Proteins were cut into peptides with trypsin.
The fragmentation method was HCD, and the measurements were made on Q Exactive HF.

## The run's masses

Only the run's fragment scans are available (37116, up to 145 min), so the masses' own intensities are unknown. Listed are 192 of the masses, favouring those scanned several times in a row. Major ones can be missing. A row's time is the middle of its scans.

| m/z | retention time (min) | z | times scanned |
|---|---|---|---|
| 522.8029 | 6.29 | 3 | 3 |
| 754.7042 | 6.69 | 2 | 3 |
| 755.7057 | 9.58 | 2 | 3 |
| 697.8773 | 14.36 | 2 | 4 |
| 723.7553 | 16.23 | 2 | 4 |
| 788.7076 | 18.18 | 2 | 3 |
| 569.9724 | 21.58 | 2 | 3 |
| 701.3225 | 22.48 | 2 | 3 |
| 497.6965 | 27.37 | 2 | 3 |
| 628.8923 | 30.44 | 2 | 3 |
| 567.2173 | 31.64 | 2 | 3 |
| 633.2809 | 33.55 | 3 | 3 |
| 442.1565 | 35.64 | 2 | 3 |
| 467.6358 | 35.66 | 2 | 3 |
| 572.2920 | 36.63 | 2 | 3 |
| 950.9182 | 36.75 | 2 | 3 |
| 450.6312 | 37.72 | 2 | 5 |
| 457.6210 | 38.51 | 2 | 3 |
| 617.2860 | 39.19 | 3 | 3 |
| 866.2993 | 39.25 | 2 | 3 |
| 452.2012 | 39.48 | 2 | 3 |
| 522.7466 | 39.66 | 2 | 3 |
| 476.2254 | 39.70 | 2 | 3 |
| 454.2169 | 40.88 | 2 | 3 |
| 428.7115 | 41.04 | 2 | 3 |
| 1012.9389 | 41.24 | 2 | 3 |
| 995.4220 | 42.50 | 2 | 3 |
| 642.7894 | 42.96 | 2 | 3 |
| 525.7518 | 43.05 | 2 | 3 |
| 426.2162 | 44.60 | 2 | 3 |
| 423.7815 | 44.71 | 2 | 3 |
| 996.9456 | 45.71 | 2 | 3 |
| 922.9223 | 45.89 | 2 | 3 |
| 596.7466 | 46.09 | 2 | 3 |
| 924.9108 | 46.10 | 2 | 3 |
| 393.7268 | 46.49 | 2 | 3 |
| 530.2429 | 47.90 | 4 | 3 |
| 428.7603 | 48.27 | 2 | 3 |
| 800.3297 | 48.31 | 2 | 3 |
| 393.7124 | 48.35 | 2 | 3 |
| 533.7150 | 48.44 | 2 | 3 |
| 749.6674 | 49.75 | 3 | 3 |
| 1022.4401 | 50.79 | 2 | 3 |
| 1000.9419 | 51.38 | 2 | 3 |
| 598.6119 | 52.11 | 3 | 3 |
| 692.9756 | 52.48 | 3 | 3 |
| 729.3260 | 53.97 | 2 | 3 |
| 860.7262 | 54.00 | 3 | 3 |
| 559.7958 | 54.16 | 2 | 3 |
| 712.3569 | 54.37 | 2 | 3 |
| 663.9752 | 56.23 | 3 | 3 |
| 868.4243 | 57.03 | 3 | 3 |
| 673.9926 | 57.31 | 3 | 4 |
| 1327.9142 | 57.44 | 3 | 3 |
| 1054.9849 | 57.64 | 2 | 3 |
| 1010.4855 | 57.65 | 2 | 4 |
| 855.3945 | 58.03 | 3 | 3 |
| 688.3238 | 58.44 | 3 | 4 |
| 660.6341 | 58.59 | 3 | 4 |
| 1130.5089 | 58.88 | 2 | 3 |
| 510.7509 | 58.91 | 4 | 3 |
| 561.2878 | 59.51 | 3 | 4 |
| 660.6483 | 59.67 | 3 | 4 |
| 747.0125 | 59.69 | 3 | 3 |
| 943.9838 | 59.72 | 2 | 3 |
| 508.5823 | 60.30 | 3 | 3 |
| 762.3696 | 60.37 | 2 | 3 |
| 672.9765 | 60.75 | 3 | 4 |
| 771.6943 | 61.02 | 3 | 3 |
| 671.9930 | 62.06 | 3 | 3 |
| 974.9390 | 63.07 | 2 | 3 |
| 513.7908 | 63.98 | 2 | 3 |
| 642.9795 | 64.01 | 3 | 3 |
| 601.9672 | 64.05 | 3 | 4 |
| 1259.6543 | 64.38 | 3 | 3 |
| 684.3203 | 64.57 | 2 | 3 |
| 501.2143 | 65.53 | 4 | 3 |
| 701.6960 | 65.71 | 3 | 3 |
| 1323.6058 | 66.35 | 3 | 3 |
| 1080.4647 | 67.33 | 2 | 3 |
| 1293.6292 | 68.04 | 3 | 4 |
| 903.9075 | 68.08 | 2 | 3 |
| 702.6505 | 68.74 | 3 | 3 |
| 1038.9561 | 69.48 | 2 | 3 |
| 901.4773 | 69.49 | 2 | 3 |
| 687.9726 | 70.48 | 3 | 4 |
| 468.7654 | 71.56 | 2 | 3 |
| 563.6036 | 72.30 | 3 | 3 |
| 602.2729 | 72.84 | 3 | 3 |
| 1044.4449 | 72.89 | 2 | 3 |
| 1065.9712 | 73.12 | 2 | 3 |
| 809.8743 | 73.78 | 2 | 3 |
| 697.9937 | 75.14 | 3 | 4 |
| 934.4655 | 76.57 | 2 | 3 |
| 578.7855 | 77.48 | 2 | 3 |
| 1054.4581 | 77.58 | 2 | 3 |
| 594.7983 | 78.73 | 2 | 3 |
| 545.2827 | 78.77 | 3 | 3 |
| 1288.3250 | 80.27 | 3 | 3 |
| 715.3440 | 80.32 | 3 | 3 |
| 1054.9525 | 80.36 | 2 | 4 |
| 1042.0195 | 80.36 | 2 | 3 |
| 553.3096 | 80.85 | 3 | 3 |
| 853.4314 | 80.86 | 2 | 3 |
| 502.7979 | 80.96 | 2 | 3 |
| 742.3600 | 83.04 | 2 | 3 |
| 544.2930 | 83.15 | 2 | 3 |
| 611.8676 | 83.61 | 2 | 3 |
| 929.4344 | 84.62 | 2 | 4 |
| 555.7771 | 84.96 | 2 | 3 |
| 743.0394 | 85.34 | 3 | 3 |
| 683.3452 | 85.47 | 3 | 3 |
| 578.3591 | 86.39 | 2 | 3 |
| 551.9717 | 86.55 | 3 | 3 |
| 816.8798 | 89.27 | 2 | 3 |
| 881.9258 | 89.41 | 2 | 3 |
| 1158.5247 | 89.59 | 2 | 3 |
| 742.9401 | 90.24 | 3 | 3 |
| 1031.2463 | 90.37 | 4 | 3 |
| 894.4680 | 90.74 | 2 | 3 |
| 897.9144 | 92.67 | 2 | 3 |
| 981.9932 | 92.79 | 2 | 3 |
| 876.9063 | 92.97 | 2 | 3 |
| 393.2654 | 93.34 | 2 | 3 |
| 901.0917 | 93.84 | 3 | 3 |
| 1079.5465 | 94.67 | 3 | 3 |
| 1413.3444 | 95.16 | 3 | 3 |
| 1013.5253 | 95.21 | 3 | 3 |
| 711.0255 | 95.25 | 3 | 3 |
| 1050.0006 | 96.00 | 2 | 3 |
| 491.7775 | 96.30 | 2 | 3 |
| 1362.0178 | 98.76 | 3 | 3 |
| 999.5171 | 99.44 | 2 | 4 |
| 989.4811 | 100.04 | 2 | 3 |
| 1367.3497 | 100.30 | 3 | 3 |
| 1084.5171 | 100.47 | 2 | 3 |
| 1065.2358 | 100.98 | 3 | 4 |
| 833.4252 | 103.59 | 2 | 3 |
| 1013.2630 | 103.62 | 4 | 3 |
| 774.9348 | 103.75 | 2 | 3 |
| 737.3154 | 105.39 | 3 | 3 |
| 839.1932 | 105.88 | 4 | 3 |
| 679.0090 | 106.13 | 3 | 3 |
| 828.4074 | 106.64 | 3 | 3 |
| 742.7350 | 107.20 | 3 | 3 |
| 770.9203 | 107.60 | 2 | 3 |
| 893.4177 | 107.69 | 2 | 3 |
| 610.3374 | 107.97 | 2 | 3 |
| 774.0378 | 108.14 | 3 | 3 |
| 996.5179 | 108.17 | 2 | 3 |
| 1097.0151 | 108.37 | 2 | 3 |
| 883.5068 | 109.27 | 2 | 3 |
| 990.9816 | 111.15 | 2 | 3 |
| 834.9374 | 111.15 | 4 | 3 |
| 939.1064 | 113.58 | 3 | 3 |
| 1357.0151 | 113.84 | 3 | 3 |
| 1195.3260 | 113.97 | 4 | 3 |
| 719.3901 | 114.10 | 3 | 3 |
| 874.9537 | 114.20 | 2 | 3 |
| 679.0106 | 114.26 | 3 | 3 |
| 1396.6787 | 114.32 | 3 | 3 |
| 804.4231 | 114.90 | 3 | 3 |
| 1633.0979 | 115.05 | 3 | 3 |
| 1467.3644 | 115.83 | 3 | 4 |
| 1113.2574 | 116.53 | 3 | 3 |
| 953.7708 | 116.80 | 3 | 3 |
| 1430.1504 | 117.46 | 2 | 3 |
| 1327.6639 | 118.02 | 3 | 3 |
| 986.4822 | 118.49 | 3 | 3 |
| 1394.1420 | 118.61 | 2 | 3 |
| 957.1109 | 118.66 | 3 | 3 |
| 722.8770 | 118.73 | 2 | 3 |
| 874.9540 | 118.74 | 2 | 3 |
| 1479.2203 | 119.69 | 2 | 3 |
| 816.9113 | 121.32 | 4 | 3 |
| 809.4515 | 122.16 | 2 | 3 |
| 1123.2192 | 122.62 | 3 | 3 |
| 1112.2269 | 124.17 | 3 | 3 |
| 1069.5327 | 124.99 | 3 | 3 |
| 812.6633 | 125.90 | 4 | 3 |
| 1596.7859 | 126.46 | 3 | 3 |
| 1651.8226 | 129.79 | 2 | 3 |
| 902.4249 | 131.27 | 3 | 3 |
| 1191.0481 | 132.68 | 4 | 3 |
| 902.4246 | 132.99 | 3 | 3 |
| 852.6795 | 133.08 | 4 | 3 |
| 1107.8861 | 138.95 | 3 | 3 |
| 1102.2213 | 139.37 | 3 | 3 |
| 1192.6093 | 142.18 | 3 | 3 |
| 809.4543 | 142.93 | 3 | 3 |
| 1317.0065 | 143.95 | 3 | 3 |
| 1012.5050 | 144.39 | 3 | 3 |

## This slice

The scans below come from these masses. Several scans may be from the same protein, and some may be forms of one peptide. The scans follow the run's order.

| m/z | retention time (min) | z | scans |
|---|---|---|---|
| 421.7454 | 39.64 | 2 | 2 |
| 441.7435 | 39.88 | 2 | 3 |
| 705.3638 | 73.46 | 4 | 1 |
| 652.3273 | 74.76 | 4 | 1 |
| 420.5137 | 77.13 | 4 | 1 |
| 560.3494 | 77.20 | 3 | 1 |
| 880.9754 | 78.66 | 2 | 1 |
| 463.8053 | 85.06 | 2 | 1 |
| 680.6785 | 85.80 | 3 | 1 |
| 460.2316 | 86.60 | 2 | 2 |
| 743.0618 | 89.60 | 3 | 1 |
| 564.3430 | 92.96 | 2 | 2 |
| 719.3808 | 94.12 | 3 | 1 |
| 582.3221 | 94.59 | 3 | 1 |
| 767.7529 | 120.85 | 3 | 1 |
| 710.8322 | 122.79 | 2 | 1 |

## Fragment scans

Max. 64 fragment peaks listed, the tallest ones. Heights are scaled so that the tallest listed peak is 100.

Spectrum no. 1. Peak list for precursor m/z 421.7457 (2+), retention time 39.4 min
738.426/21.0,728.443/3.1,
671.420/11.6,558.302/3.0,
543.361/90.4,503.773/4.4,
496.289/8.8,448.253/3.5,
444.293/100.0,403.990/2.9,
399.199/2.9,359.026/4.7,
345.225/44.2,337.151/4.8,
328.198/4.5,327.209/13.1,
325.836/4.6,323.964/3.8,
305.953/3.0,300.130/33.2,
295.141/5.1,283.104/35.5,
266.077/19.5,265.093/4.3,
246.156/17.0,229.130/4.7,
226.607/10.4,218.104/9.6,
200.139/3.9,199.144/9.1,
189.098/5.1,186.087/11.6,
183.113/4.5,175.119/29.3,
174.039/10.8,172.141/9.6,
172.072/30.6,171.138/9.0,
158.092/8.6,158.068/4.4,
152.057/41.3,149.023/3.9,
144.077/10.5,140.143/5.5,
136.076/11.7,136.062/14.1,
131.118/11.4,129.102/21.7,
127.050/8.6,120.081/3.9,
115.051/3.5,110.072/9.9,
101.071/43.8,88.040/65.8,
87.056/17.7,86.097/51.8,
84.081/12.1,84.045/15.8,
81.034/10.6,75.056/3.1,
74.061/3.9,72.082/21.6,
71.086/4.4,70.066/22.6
Candidates, best first: {"NGQVVVAR": "99%"}
Explained peaks: y4 at 444.293; y5 at 543.361; y3 at 345.225; imm. Q at 101.071; b3-NH3 at 283.104; b3 at 300.130; b2 at 172.072; y1 at 175.119; imm. V at 72.082; a1 at 87.056; y2 at 246.156; imm. Q-NH3 at 84.045; int. GQ at 186.087; y6 at 671.420; a2 at 144.077; int. VV at 199.144; y1-NH3 at 158.092; y2-NH3 at 229.130; y3-NH3 at 328.198; y7 at 728.443; b4 at 399.199

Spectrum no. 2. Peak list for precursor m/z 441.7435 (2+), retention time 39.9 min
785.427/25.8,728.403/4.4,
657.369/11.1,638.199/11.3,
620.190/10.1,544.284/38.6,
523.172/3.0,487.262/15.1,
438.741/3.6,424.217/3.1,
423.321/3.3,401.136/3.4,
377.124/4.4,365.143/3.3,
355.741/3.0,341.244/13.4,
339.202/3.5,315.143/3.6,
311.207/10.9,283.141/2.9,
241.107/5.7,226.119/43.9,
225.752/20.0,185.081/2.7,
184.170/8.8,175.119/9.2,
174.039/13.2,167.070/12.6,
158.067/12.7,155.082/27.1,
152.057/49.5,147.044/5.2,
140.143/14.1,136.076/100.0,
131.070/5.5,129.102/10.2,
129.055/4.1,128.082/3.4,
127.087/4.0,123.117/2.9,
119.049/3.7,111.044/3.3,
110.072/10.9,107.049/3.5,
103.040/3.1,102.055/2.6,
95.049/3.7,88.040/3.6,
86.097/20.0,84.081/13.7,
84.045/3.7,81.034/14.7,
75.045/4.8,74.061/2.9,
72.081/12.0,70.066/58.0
Candidates, best first: {"PGAIGPGGTR": "99%"}
Explained peaks: imm. P at 70.066; b3 at 226.119; y6 at 544.284; b2 at 155.082; y9 at 785.427; imm. L/I at 86.097; y5 at 487.262; y7 at 657.369; a4 at 311.207; y1 at 175.119; y8 at 728.403; a2 at 127.087; b4 at 339.202; imm. T at 74.061

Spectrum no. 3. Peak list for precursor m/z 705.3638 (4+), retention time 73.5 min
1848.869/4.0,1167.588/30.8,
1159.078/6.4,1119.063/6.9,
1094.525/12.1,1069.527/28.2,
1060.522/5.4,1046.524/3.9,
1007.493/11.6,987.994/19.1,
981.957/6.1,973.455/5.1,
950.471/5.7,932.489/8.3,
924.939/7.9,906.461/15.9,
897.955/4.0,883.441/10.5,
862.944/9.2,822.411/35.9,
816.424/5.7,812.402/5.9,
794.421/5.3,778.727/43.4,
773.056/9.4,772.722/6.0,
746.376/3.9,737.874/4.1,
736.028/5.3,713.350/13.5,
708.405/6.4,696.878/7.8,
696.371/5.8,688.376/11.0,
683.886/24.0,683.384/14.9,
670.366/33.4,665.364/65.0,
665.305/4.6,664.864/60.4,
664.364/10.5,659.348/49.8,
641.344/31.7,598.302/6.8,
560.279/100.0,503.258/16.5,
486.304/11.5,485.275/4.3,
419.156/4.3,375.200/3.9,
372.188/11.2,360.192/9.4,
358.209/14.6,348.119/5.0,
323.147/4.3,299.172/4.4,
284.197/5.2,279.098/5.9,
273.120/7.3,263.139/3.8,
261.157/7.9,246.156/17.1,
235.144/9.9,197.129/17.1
Candidates, best first: {"SVGQIPVYYSHLNTGRPYNADKPNK": "99%"}
Explained peaks: y20+++ at 778.727; y20++ at 1167.588; y18++ at 1069.527; y17++ at 987.994; y16++ at 906.461; y3 at 358.209; y18+++ at 713.350; y4 at 486.304; b4 at 372.188; b7-NH3 at 664.364; y4-NH3++ at 235.144; int. PVY at 360.192; y15++ at 862.944; y2 at 261.157; int. NTG at 273.120; y19++ at 1119.063; y20-NH3++ at 1159.078; y21+++ at 816.424; y18-H2O++ at 1060.522; y14++ at 794.421; int. GQI at 299.172; b5 at 485.275; y13++ at 737.874; y16-NH3++ at 897.955; y9 at 1046.524; y19+++ at 746.376

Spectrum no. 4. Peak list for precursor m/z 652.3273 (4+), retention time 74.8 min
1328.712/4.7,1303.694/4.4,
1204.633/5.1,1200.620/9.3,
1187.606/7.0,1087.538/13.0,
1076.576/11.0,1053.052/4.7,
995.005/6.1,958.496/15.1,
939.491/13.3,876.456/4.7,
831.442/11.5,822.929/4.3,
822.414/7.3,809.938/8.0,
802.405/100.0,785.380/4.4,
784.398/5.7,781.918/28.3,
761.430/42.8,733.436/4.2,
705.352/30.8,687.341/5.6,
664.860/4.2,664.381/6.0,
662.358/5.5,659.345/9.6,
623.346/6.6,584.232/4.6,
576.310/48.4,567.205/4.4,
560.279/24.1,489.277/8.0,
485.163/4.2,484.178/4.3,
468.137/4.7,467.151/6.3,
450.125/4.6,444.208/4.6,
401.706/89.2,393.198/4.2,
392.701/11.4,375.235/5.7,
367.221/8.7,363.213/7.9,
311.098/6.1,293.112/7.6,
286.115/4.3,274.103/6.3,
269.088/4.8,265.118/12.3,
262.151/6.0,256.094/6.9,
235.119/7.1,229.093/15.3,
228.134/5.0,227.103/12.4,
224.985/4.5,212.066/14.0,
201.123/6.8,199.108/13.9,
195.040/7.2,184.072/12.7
Candidates, best first: {"NNGSEVQSLDPHKIEGVPESNVSR(+14.02)": "75%"}
Explained peaks: y7 at 802.405; y7++ at 401.706; y5 at 576.310; y6 at 705.352; y14++ at 781.918; b2 at 229.093; y9 at 958.496; b2-NH3 at 212.066; int. PE-CO at 199.108; y17++ at 939.491; y10 at 1087.538; int. PE at 227.103; y7-H2O++ at 392.701; y11 at 1200.620; y4 at 489.277; int. PHK at 363.213; int. PH at 235.119; int. GSE-H2O at 256.094; int. SL at 201.123; int. GSE at 274.103; y18-NH3++ at 995.005; y3 at 375.235; y7-H2O at 784.398; y6-H2O at 687.341; int. PHKIEG at 662.358; int. VQ at 228.134; b3-NH3 at 269.088; y19++ at 1053.052; y12 at 1328.712; int. SEVQ at 444.208; b6-NH3 at 584.232; y7-NH3 at 785.380; b3 at 286.115; b5-H2O at 484.178; y12++ at 664.860; y7-NH3++ at 393.198; b5-NH3 at 485.163

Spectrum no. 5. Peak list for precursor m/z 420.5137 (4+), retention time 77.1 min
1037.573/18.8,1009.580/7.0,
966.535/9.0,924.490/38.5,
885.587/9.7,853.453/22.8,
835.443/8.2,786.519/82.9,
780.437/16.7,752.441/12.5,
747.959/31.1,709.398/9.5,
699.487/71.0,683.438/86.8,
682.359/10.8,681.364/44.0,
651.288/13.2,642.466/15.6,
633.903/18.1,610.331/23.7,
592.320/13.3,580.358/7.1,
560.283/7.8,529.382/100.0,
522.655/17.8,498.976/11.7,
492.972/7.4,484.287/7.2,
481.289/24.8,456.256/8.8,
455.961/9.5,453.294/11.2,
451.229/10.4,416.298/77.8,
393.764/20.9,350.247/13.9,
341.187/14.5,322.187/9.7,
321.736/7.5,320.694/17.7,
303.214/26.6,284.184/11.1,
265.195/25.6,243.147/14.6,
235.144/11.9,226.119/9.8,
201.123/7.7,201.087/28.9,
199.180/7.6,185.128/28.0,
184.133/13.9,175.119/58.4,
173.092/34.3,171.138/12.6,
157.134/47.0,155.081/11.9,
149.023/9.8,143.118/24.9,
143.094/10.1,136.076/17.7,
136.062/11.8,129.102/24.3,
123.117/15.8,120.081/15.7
Candidates, best first: {"IAEVRPQVSGIILKR": "99%"}
Explained peaks: y4 at 529.382; y12++ at 683.438; y7 at 786.519; y3 at 416.298; y6 at 699.487; y1 at 175.119; a2 at 157.134; int. AE-CO at 173.092; y13++ at 747.959; int. AE at 201.087; b2 at 185.128; y2 at 303.214; y4++ at 265.195; int. VRPQ at 481.289; y7++ at 393.764; b10 at 1037.573; y11++ at 633.903; y14+++ at 522.655; y5 at 642.466; y6++ at 350.247; y13+++ at 498.976; int. PQ at 226.119; y8 at 885.587; y12+++ at 455.961; int. AEVR at 456.256; y5++ at 321.736; a10 at 1009.580

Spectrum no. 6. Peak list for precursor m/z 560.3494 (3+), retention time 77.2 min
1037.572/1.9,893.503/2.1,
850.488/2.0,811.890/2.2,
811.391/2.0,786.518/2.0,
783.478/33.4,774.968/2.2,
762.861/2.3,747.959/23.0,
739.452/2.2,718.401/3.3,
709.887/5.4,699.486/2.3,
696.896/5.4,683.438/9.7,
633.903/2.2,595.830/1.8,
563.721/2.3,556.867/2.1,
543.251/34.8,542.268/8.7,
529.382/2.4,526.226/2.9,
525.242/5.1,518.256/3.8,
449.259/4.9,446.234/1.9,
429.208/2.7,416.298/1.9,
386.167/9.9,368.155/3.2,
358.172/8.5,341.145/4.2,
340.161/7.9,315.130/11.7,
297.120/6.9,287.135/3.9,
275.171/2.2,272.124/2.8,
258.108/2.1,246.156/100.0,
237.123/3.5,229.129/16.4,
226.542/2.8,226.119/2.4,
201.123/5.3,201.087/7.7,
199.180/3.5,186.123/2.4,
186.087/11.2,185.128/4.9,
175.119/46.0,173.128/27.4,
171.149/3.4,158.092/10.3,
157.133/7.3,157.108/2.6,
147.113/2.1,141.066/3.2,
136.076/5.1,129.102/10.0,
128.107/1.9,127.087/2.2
The same neutral mass as scan 5, in a different charge state and at about the same time. The peaks in common include that scan's y1, y3, y4, y6, y7, y11++, y12++ and y13++.
Candidates, best first: {"IAEVRPQVSGIILKR": "99%"}
Explained peaks: y1 at 175.119; y14++ at 783.478; y13++ at 747.959; y1-NH3 at 158.092; y12++ at 683.438; a2 at 157.133; b2 at 185.128; y1-H2O at 157.108; y4 at 529.382; y6 at 699.486; y13-NH3++ at 739.452; y14-NH3++ at 774.968; y11++ at 633.903; y7 at 786.518; y3 at 416.298; b10 at 1037.572

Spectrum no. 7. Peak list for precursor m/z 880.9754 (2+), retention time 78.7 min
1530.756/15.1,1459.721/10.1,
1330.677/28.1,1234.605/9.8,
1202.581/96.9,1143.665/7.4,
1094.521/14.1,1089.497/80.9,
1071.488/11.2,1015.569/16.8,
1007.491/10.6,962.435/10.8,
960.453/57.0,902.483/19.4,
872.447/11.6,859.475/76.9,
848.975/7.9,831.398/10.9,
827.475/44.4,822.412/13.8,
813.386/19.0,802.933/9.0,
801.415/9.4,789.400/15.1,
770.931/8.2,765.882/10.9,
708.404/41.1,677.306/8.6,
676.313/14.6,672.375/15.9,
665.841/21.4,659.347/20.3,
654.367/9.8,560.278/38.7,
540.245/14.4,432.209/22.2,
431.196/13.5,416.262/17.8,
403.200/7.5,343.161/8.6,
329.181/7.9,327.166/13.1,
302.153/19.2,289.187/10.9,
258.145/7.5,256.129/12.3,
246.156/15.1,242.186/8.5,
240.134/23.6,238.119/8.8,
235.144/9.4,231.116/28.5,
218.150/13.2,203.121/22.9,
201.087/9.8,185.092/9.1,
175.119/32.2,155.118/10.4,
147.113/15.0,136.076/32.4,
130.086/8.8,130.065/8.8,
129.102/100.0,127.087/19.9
Candidates, best first: {"(+43.01)-IKDAM(+15.99)KLLIEEEAAK": "80%", "IKDAM(+15.99)K(+43.01)LLIEEEAAK": "5%"}
Explained peaks, taking the likeliest candidate: a1 at 129.102; b7 at 859.475; y8 at 902.483; y9 at 1015.569; y7 at 789.400; y1 at 147.113; y6 at 676.313; y2 at 218.150; y3 at 289.187; y14++ at 802.933; y1-NH3 at 130.086; y14-CH4SO++ at 770.931; precursor-CH4SO++ at 848.975; y10 at 1143.665

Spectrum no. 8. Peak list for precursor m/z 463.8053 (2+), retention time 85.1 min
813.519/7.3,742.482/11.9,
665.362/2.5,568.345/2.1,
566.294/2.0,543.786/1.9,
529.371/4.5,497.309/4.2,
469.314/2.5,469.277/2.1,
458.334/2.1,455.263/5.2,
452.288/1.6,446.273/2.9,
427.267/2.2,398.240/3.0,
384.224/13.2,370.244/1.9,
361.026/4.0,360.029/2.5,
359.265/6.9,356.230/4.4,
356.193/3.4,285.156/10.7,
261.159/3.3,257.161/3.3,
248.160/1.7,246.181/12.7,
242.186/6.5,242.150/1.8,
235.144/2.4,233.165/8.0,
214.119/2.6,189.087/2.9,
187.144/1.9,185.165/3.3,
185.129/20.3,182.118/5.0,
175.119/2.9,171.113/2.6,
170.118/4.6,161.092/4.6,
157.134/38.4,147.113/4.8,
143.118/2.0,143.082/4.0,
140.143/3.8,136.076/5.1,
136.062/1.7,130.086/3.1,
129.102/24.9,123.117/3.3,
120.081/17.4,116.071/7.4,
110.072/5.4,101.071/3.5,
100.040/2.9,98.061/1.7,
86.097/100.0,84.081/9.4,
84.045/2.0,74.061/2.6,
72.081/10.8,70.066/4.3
Candidates, best first: {"LAGGVAVIKV": "99%"}
Explained peaks: imm. L/I at 86.097; a2 at 157.134; b2 at 185.129; y2 at 246.181; y8 at 742.482; imm. V at 72.081; int. AGGV at 285.156; imm. K-NH3 at 84.081; y9 at 813.519; y3 at 359.265; int. IK at 242.186; y5 at 529.371; b5 at 398.240; int. GGV at 214.119; int. VA at 171.113; y4 at 458.334; b7 at 568.345; b6 at 469.277; int. VA-CO at 143.118; a5 at 370.244; b3 at 242.150

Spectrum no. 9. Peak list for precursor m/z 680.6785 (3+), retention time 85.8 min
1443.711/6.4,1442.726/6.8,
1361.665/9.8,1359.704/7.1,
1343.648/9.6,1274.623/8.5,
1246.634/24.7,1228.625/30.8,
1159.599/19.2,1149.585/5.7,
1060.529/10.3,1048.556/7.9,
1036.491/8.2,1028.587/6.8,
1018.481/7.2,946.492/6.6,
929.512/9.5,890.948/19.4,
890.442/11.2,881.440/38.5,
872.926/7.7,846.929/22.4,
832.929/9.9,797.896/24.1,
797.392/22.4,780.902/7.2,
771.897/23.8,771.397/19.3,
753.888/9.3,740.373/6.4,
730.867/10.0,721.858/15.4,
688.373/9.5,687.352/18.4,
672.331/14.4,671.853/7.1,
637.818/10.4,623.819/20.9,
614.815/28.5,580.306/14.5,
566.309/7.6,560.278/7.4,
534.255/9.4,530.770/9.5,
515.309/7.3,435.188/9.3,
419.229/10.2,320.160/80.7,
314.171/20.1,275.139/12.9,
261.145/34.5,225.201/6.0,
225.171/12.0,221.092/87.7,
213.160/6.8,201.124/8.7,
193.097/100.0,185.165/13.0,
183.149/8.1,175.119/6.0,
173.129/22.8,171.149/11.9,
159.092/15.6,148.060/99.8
Candidates, best first: {"GYVVDPLGKHHFENVSVE(+14.02)": "50%"}
Explained peaks: a2 at 193.097; b2 at 221.092; b3 at 320.160; b16-H2O++ at 881.440; y2 at 261.145; b14++ isotope at 797.896; b14++ at 797.392; b15++ at 846.929; int. VVD at 314.171; b16++ isotope at 890.948; b16++ at 890.442; b4 at 419.229; b9 at 929.512; b5 at 534.255; y13++ at 753.888; b10-H2O at 1048.556; b13++ at 740.373

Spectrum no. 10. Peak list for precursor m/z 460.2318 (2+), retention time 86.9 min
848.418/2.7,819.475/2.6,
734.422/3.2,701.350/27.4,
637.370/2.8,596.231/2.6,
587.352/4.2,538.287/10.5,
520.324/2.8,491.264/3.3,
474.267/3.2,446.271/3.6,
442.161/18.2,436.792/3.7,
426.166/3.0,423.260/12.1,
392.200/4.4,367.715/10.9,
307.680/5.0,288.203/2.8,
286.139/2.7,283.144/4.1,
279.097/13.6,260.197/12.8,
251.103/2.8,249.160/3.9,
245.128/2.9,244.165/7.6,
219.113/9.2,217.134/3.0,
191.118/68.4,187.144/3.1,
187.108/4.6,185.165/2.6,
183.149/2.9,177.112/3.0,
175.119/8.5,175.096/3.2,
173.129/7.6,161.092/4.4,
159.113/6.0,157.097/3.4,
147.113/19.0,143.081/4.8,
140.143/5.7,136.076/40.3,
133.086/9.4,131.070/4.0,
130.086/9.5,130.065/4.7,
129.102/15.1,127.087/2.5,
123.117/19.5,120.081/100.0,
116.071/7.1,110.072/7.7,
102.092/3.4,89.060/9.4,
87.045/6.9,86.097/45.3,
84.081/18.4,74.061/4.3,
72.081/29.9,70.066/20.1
Candidates, best first: {"AFYDYLK": "99%"}
Explained peaks: imm. F at 120.081; a2 at 191.118; imm. L/I at 86.097; imm. Y at 136.076; y5 at 701.350; y1 at 147.113; imm. K-NH3 at 84.081; int. YDY at 442.161; y1-H2O at 129.102; int. YD at 279.097; y2 at 260.197; y3 at 423.260; y4 at 538.287; y1-NH3 at 130.086; b2 at 219.113; int. FYD at 426.166; int. YD-CO at 251.103; y6 at 848.418

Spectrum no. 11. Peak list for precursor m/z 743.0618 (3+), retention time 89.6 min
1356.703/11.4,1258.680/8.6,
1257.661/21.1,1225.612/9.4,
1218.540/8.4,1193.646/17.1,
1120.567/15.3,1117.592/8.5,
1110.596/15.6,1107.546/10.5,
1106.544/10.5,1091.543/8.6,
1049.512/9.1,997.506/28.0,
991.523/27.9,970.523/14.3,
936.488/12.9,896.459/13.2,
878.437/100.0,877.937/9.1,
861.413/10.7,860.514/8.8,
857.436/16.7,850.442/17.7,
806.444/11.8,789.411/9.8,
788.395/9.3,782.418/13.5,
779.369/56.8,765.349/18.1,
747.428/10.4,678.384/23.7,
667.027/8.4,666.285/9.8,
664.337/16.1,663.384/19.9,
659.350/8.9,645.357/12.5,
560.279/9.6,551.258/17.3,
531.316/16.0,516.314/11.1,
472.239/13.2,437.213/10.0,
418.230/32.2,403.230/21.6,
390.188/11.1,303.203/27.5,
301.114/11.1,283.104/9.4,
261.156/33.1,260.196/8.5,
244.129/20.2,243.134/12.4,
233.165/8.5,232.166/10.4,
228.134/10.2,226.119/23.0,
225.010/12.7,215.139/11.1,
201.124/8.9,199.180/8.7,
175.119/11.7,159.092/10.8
Candidates, best first: {"LDKDSQGLIFLTNHGDLVNK": "99%"}
Explained peaks: y2 at 261.156; y9 at 997.506; y18-NH3++ at 991.523; y11 at 1257.661; y2-NH3 at 244.129; b8 at 857.436; y10 at 1110.596; b9 at 970.523; y7 at 782.418; b4 at 472.239; y8 at 896.459; y6 at 645.357; b16++ at 877.937; a2 at 201.124; b10 at 1117.592; y18+++ at 667.027

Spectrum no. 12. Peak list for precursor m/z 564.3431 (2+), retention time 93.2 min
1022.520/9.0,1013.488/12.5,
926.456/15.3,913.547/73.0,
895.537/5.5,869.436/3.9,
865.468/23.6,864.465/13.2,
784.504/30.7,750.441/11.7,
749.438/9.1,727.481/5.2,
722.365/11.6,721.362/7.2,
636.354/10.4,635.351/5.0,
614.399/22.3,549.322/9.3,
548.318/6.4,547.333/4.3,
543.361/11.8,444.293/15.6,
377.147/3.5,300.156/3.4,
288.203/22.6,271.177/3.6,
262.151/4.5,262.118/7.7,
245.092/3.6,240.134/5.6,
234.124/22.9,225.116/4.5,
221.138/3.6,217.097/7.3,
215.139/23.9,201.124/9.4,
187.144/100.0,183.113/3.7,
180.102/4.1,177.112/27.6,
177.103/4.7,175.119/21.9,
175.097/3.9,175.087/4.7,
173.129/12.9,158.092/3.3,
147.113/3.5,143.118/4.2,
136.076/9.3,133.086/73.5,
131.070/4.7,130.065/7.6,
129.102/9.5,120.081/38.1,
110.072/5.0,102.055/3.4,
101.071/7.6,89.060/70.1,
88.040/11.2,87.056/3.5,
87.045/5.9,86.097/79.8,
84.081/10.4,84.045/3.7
Candidates, best first: {"TIEGLAVGVIR": "99%"}
Explained peaks: a2 at 187.144; imm. L/I at 86.097; y9 at 913.547; y8 at 784.504; b2 at 215.139; y2 at 288.203; y6 at 614.399; y1 at 175.119; y4 at 444.293; y5 at 543.361; y9-H2O at 895.537; y7 at 727.481; imm. E-H2O at 84.045; y2-NH3 at 271.177; int. IEG at 300.156; imm. E at 102.055; y1-NH3 at 158.092

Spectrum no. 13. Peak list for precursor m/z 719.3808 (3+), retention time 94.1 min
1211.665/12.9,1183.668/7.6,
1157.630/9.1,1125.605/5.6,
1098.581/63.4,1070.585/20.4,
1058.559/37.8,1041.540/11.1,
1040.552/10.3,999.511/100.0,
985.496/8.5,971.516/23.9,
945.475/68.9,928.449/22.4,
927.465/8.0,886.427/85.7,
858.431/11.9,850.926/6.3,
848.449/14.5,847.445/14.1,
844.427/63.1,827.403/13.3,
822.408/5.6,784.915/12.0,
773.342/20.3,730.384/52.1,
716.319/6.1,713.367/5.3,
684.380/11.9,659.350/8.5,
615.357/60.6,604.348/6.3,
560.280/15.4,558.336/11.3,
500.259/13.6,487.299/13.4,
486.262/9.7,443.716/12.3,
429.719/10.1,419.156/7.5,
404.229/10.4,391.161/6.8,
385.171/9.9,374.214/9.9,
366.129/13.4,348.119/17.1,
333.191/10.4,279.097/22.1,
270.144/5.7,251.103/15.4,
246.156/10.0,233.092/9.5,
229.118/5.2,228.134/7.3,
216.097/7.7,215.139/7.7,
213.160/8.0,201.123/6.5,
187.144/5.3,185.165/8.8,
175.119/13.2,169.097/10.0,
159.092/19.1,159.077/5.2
Candidates, best first: {"LDRDSEGLLVLTNDGALQAR": "99%"}
Explained peaks: b9 at 999.511; b8 at 886.427; y9 at 945.475; b10 at 1098.581; y8 at 844.427; y6 at 615.357; y7 at 730.384; y10 at 1058.559; a9 at 971.516; y9-NH3 at 928.449; a10 at 1070.585; b7 at 773.342; b9++ at 500.259; y4 at 487.299; y8-NH3 at 827.403; y1 at 175.119; b11 at 1211.665; b8++ at 443.716; a8 at 858.431; y5 at 558.336; y10-NH3 at 1041.540; y10-H2O at 1040.552; y2 at 246.156; y3 at 374.214; y11 at 1157.630; int. LV-CO at 185.165; y9-H2O at 927.465; int. LV at 213.160; int. LT at 215.139; int. TN at 216.097; a11 at 1183.668; a2 at 201.123; b6 at 716.319; int. LT-CO at 187.144; b2 at 229.118
Another precursor seems to contribute: YDSAPATDGSGTALGWTVAWK (3+), giving b2 at 279.097; y2 at 333.191; b3 at 366.129; y3 at 404.229; y5 at 604.348; y7 at 847.445

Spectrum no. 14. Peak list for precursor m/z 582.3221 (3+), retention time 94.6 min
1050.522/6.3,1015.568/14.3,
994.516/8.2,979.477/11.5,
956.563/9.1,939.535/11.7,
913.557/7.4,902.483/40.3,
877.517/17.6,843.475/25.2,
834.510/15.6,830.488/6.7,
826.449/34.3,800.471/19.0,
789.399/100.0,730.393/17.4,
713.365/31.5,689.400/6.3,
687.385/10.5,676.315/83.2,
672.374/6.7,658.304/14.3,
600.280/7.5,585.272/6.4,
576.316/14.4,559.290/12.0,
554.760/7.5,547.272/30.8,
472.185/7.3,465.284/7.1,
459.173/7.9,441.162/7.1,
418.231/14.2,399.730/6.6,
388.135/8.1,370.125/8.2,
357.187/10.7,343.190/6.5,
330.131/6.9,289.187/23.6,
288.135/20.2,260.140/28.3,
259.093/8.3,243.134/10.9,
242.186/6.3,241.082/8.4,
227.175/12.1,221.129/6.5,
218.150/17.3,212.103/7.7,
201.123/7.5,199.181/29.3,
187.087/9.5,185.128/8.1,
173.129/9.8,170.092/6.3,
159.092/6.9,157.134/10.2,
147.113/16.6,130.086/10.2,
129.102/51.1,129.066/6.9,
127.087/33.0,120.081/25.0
Candidates, best first: {"IKDAMK(+43.01)LLIEEEAAK": "90%"}
Explained peaks: y7 at 789.399; y6 at 676.315; y1-H2O at 129.102; y8 at 902.483; b7-NH3 at 826.449; b6-NH3 at 713.365; y5 at 547.272; int. LL-CO at 199.181; b7 at 843.475; y3 at 289.187; b6 at 730.393; y2 at 218.150; y1 at 147.113; precursor-H2O+++ at 576.316; y9 at 1015.568; y6-H2O at 658.304; y4 at 418.231; int. LL at 227.175; b5 at 559.290; b8-NH3 at 939.535; int. IE at 243.134; b6-NH3++ at 357.187; y1-NH3 at 130.086; b8 at 956.563; int. EE-H2O at 241.082; int. EE at 259.093; int. EEE-H2O at 370.125; int. EEE at 388.135; int. EEEA at 459.173; y2-NH3 at 201.123; int. EEA at 330.131; b2 at 242.186

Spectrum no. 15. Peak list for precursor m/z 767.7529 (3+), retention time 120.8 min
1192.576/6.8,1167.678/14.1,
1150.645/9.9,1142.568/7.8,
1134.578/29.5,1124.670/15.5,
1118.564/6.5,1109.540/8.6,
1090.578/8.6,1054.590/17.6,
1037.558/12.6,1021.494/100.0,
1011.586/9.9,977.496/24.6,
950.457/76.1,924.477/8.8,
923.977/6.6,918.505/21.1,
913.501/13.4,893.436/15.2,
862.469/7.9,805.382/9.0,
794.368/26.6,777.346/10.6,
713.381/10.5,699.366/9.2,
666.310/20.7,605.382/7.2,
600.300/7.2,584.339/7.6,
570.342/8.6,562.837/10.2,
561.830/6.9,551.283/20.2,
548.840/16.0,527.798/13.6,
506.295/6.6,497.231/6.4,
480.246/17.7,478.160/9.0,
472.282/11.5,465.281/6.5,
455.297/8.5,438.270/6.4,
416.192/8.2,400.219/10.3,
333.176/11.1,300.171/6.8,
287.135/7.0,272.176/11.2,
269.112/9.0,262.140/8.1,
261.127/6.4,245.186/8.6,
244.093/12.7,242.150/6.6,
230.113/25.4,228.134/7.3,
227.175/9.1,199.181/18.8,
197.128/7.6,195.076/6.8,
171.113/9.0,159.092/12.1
Candidates, best first: {"LGIK(+43.01)LDKDQLIAGVQDAFADK": "90%"}
Explained peaks: y10 at 1021.494; y9 at 950.457; y11 at 1134.578; y7 at 794.368; y6 at 666.310; y5 at 551.283; int. LI-CO at 199.181; y4 at 480.246; b9 at 1054.590; y8 at 893.436; b10 at 1167.678; b9++ at 527.798; int. DQ at 244.093; b9-NH3 at 1037.558; y3 at 333.176; y7-NH3 at 777.346; int. K(+43.01)LD at 400.219; b10-NH3 at 1150.645; int. LI at 227.175; b2 at 171.113; y17++ isotope at 924.477; b4 at 455.297; y2 at 262.140; b10++ at 584.339; int. VQ at 228.134; y17++ at 923.977; int. QL at 242.150; b4-NH3 at 438.270

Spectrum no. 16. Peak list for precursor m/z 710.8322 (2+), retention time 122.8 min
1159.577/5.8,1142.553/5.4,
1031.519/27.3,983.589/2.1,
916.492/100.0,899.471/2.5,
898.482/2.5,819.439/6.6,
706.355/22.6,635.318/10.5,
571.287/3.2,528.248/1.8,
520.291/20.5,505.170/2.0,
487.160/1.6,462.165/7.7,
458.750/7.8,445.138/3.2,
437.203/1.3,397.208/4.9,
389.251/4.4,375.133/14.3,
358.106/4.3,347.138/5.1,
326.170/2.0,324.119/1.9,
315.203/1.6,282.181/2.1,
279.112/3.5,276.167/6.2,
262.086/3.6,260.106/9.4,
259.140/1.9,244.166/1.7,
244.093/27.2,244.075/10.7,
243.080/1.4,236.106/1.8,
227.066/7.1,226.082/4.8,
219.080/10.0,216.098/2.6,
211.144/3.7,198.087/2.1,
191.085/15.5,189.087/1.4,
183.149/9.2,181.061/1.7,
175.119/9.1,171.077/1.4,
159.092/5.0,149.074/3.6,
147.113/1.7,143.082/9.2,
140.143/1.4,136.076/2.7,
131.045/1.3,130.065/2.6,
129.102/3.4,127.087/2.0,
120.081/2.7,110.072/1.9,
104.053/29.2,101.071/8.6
Candidates, best first: {"(+43.01)-SMQDPIADMLTR": "85%"}
Explained peaks: y8 at 916.492; imm. M at 104.053; y9 at 1031.519; int. QD at 244.093; y6 at 706.355; y4 at 520.291; int. MQD at 375.133; b2-H2O at 244.075; y5 at 635.318; int. MQ at 260.106; int. PI-CO at 183.149; y1 at 175.119; imm. Q at 101.071; y8++ at 458.750; y7 at 819.439; y2 at 276.167; y10 at 1159.577; y10-NH3 at 1142.553; int. DPIA at 397.208; y3 at 389.251; int. PI at 211.144; b2 at 262.086; y10-H2O++ at 571.287; int. QD-CO at 216.098; y8-NH3 at 899.471; y8-H2O at 898.482; int. PIA at 282.181; int. DPI at 326.170; b4 at 505.170; y2-NH3 at 259.140; int. PIADM at 528.248; b4-H2O at 487.160; b1 at 131.045

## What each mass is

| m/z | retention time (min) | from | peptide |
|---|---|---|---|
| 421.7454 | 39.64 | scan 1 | NGQVVVAR |
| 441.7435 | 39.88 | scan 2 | PGAIGPGGTR |
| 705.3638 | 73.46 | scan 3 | SVGQIPVYYSHLNTGRPYNADKPNK |
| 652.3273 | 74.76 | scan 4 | NNGSEVQSLDPHKIEGVPESNVSR(+14.02) (uncertain) |
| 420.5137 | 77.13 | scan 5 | IAEVRPQVSGIILKR |
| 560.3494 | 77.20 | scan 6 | IAEVRPQVSGIILKR |
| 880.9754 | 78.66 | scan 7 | (+43.01)-IKDAM(+15.99)KLLIEEEAAK (site uncertain) |
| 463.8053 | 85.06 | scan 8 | LAGGVAVIKV |
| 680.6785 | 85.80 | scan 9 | GYVVDPLGKHHFENVSVE(+14.02) (only a guess) |
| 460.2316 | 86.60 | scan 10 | AFYDYLK |
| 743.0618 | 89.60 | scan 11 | LDKDSQGLIFLTNHGDLVNK |
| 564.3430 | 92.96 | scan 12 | TIEGLAVGVIR |
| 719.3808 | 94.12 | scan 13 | LDRDSEGLLVLTNDGALQAR |
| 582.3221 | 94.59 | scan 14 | IKDAMK(+43.01)LLIEEEAAK |
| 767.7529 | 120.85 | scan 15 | LGIK(+43.01)LDKDQLIAGVQDAFADK |
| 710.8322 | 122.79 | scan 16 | (+43.01)-SMQDPIADMLTR |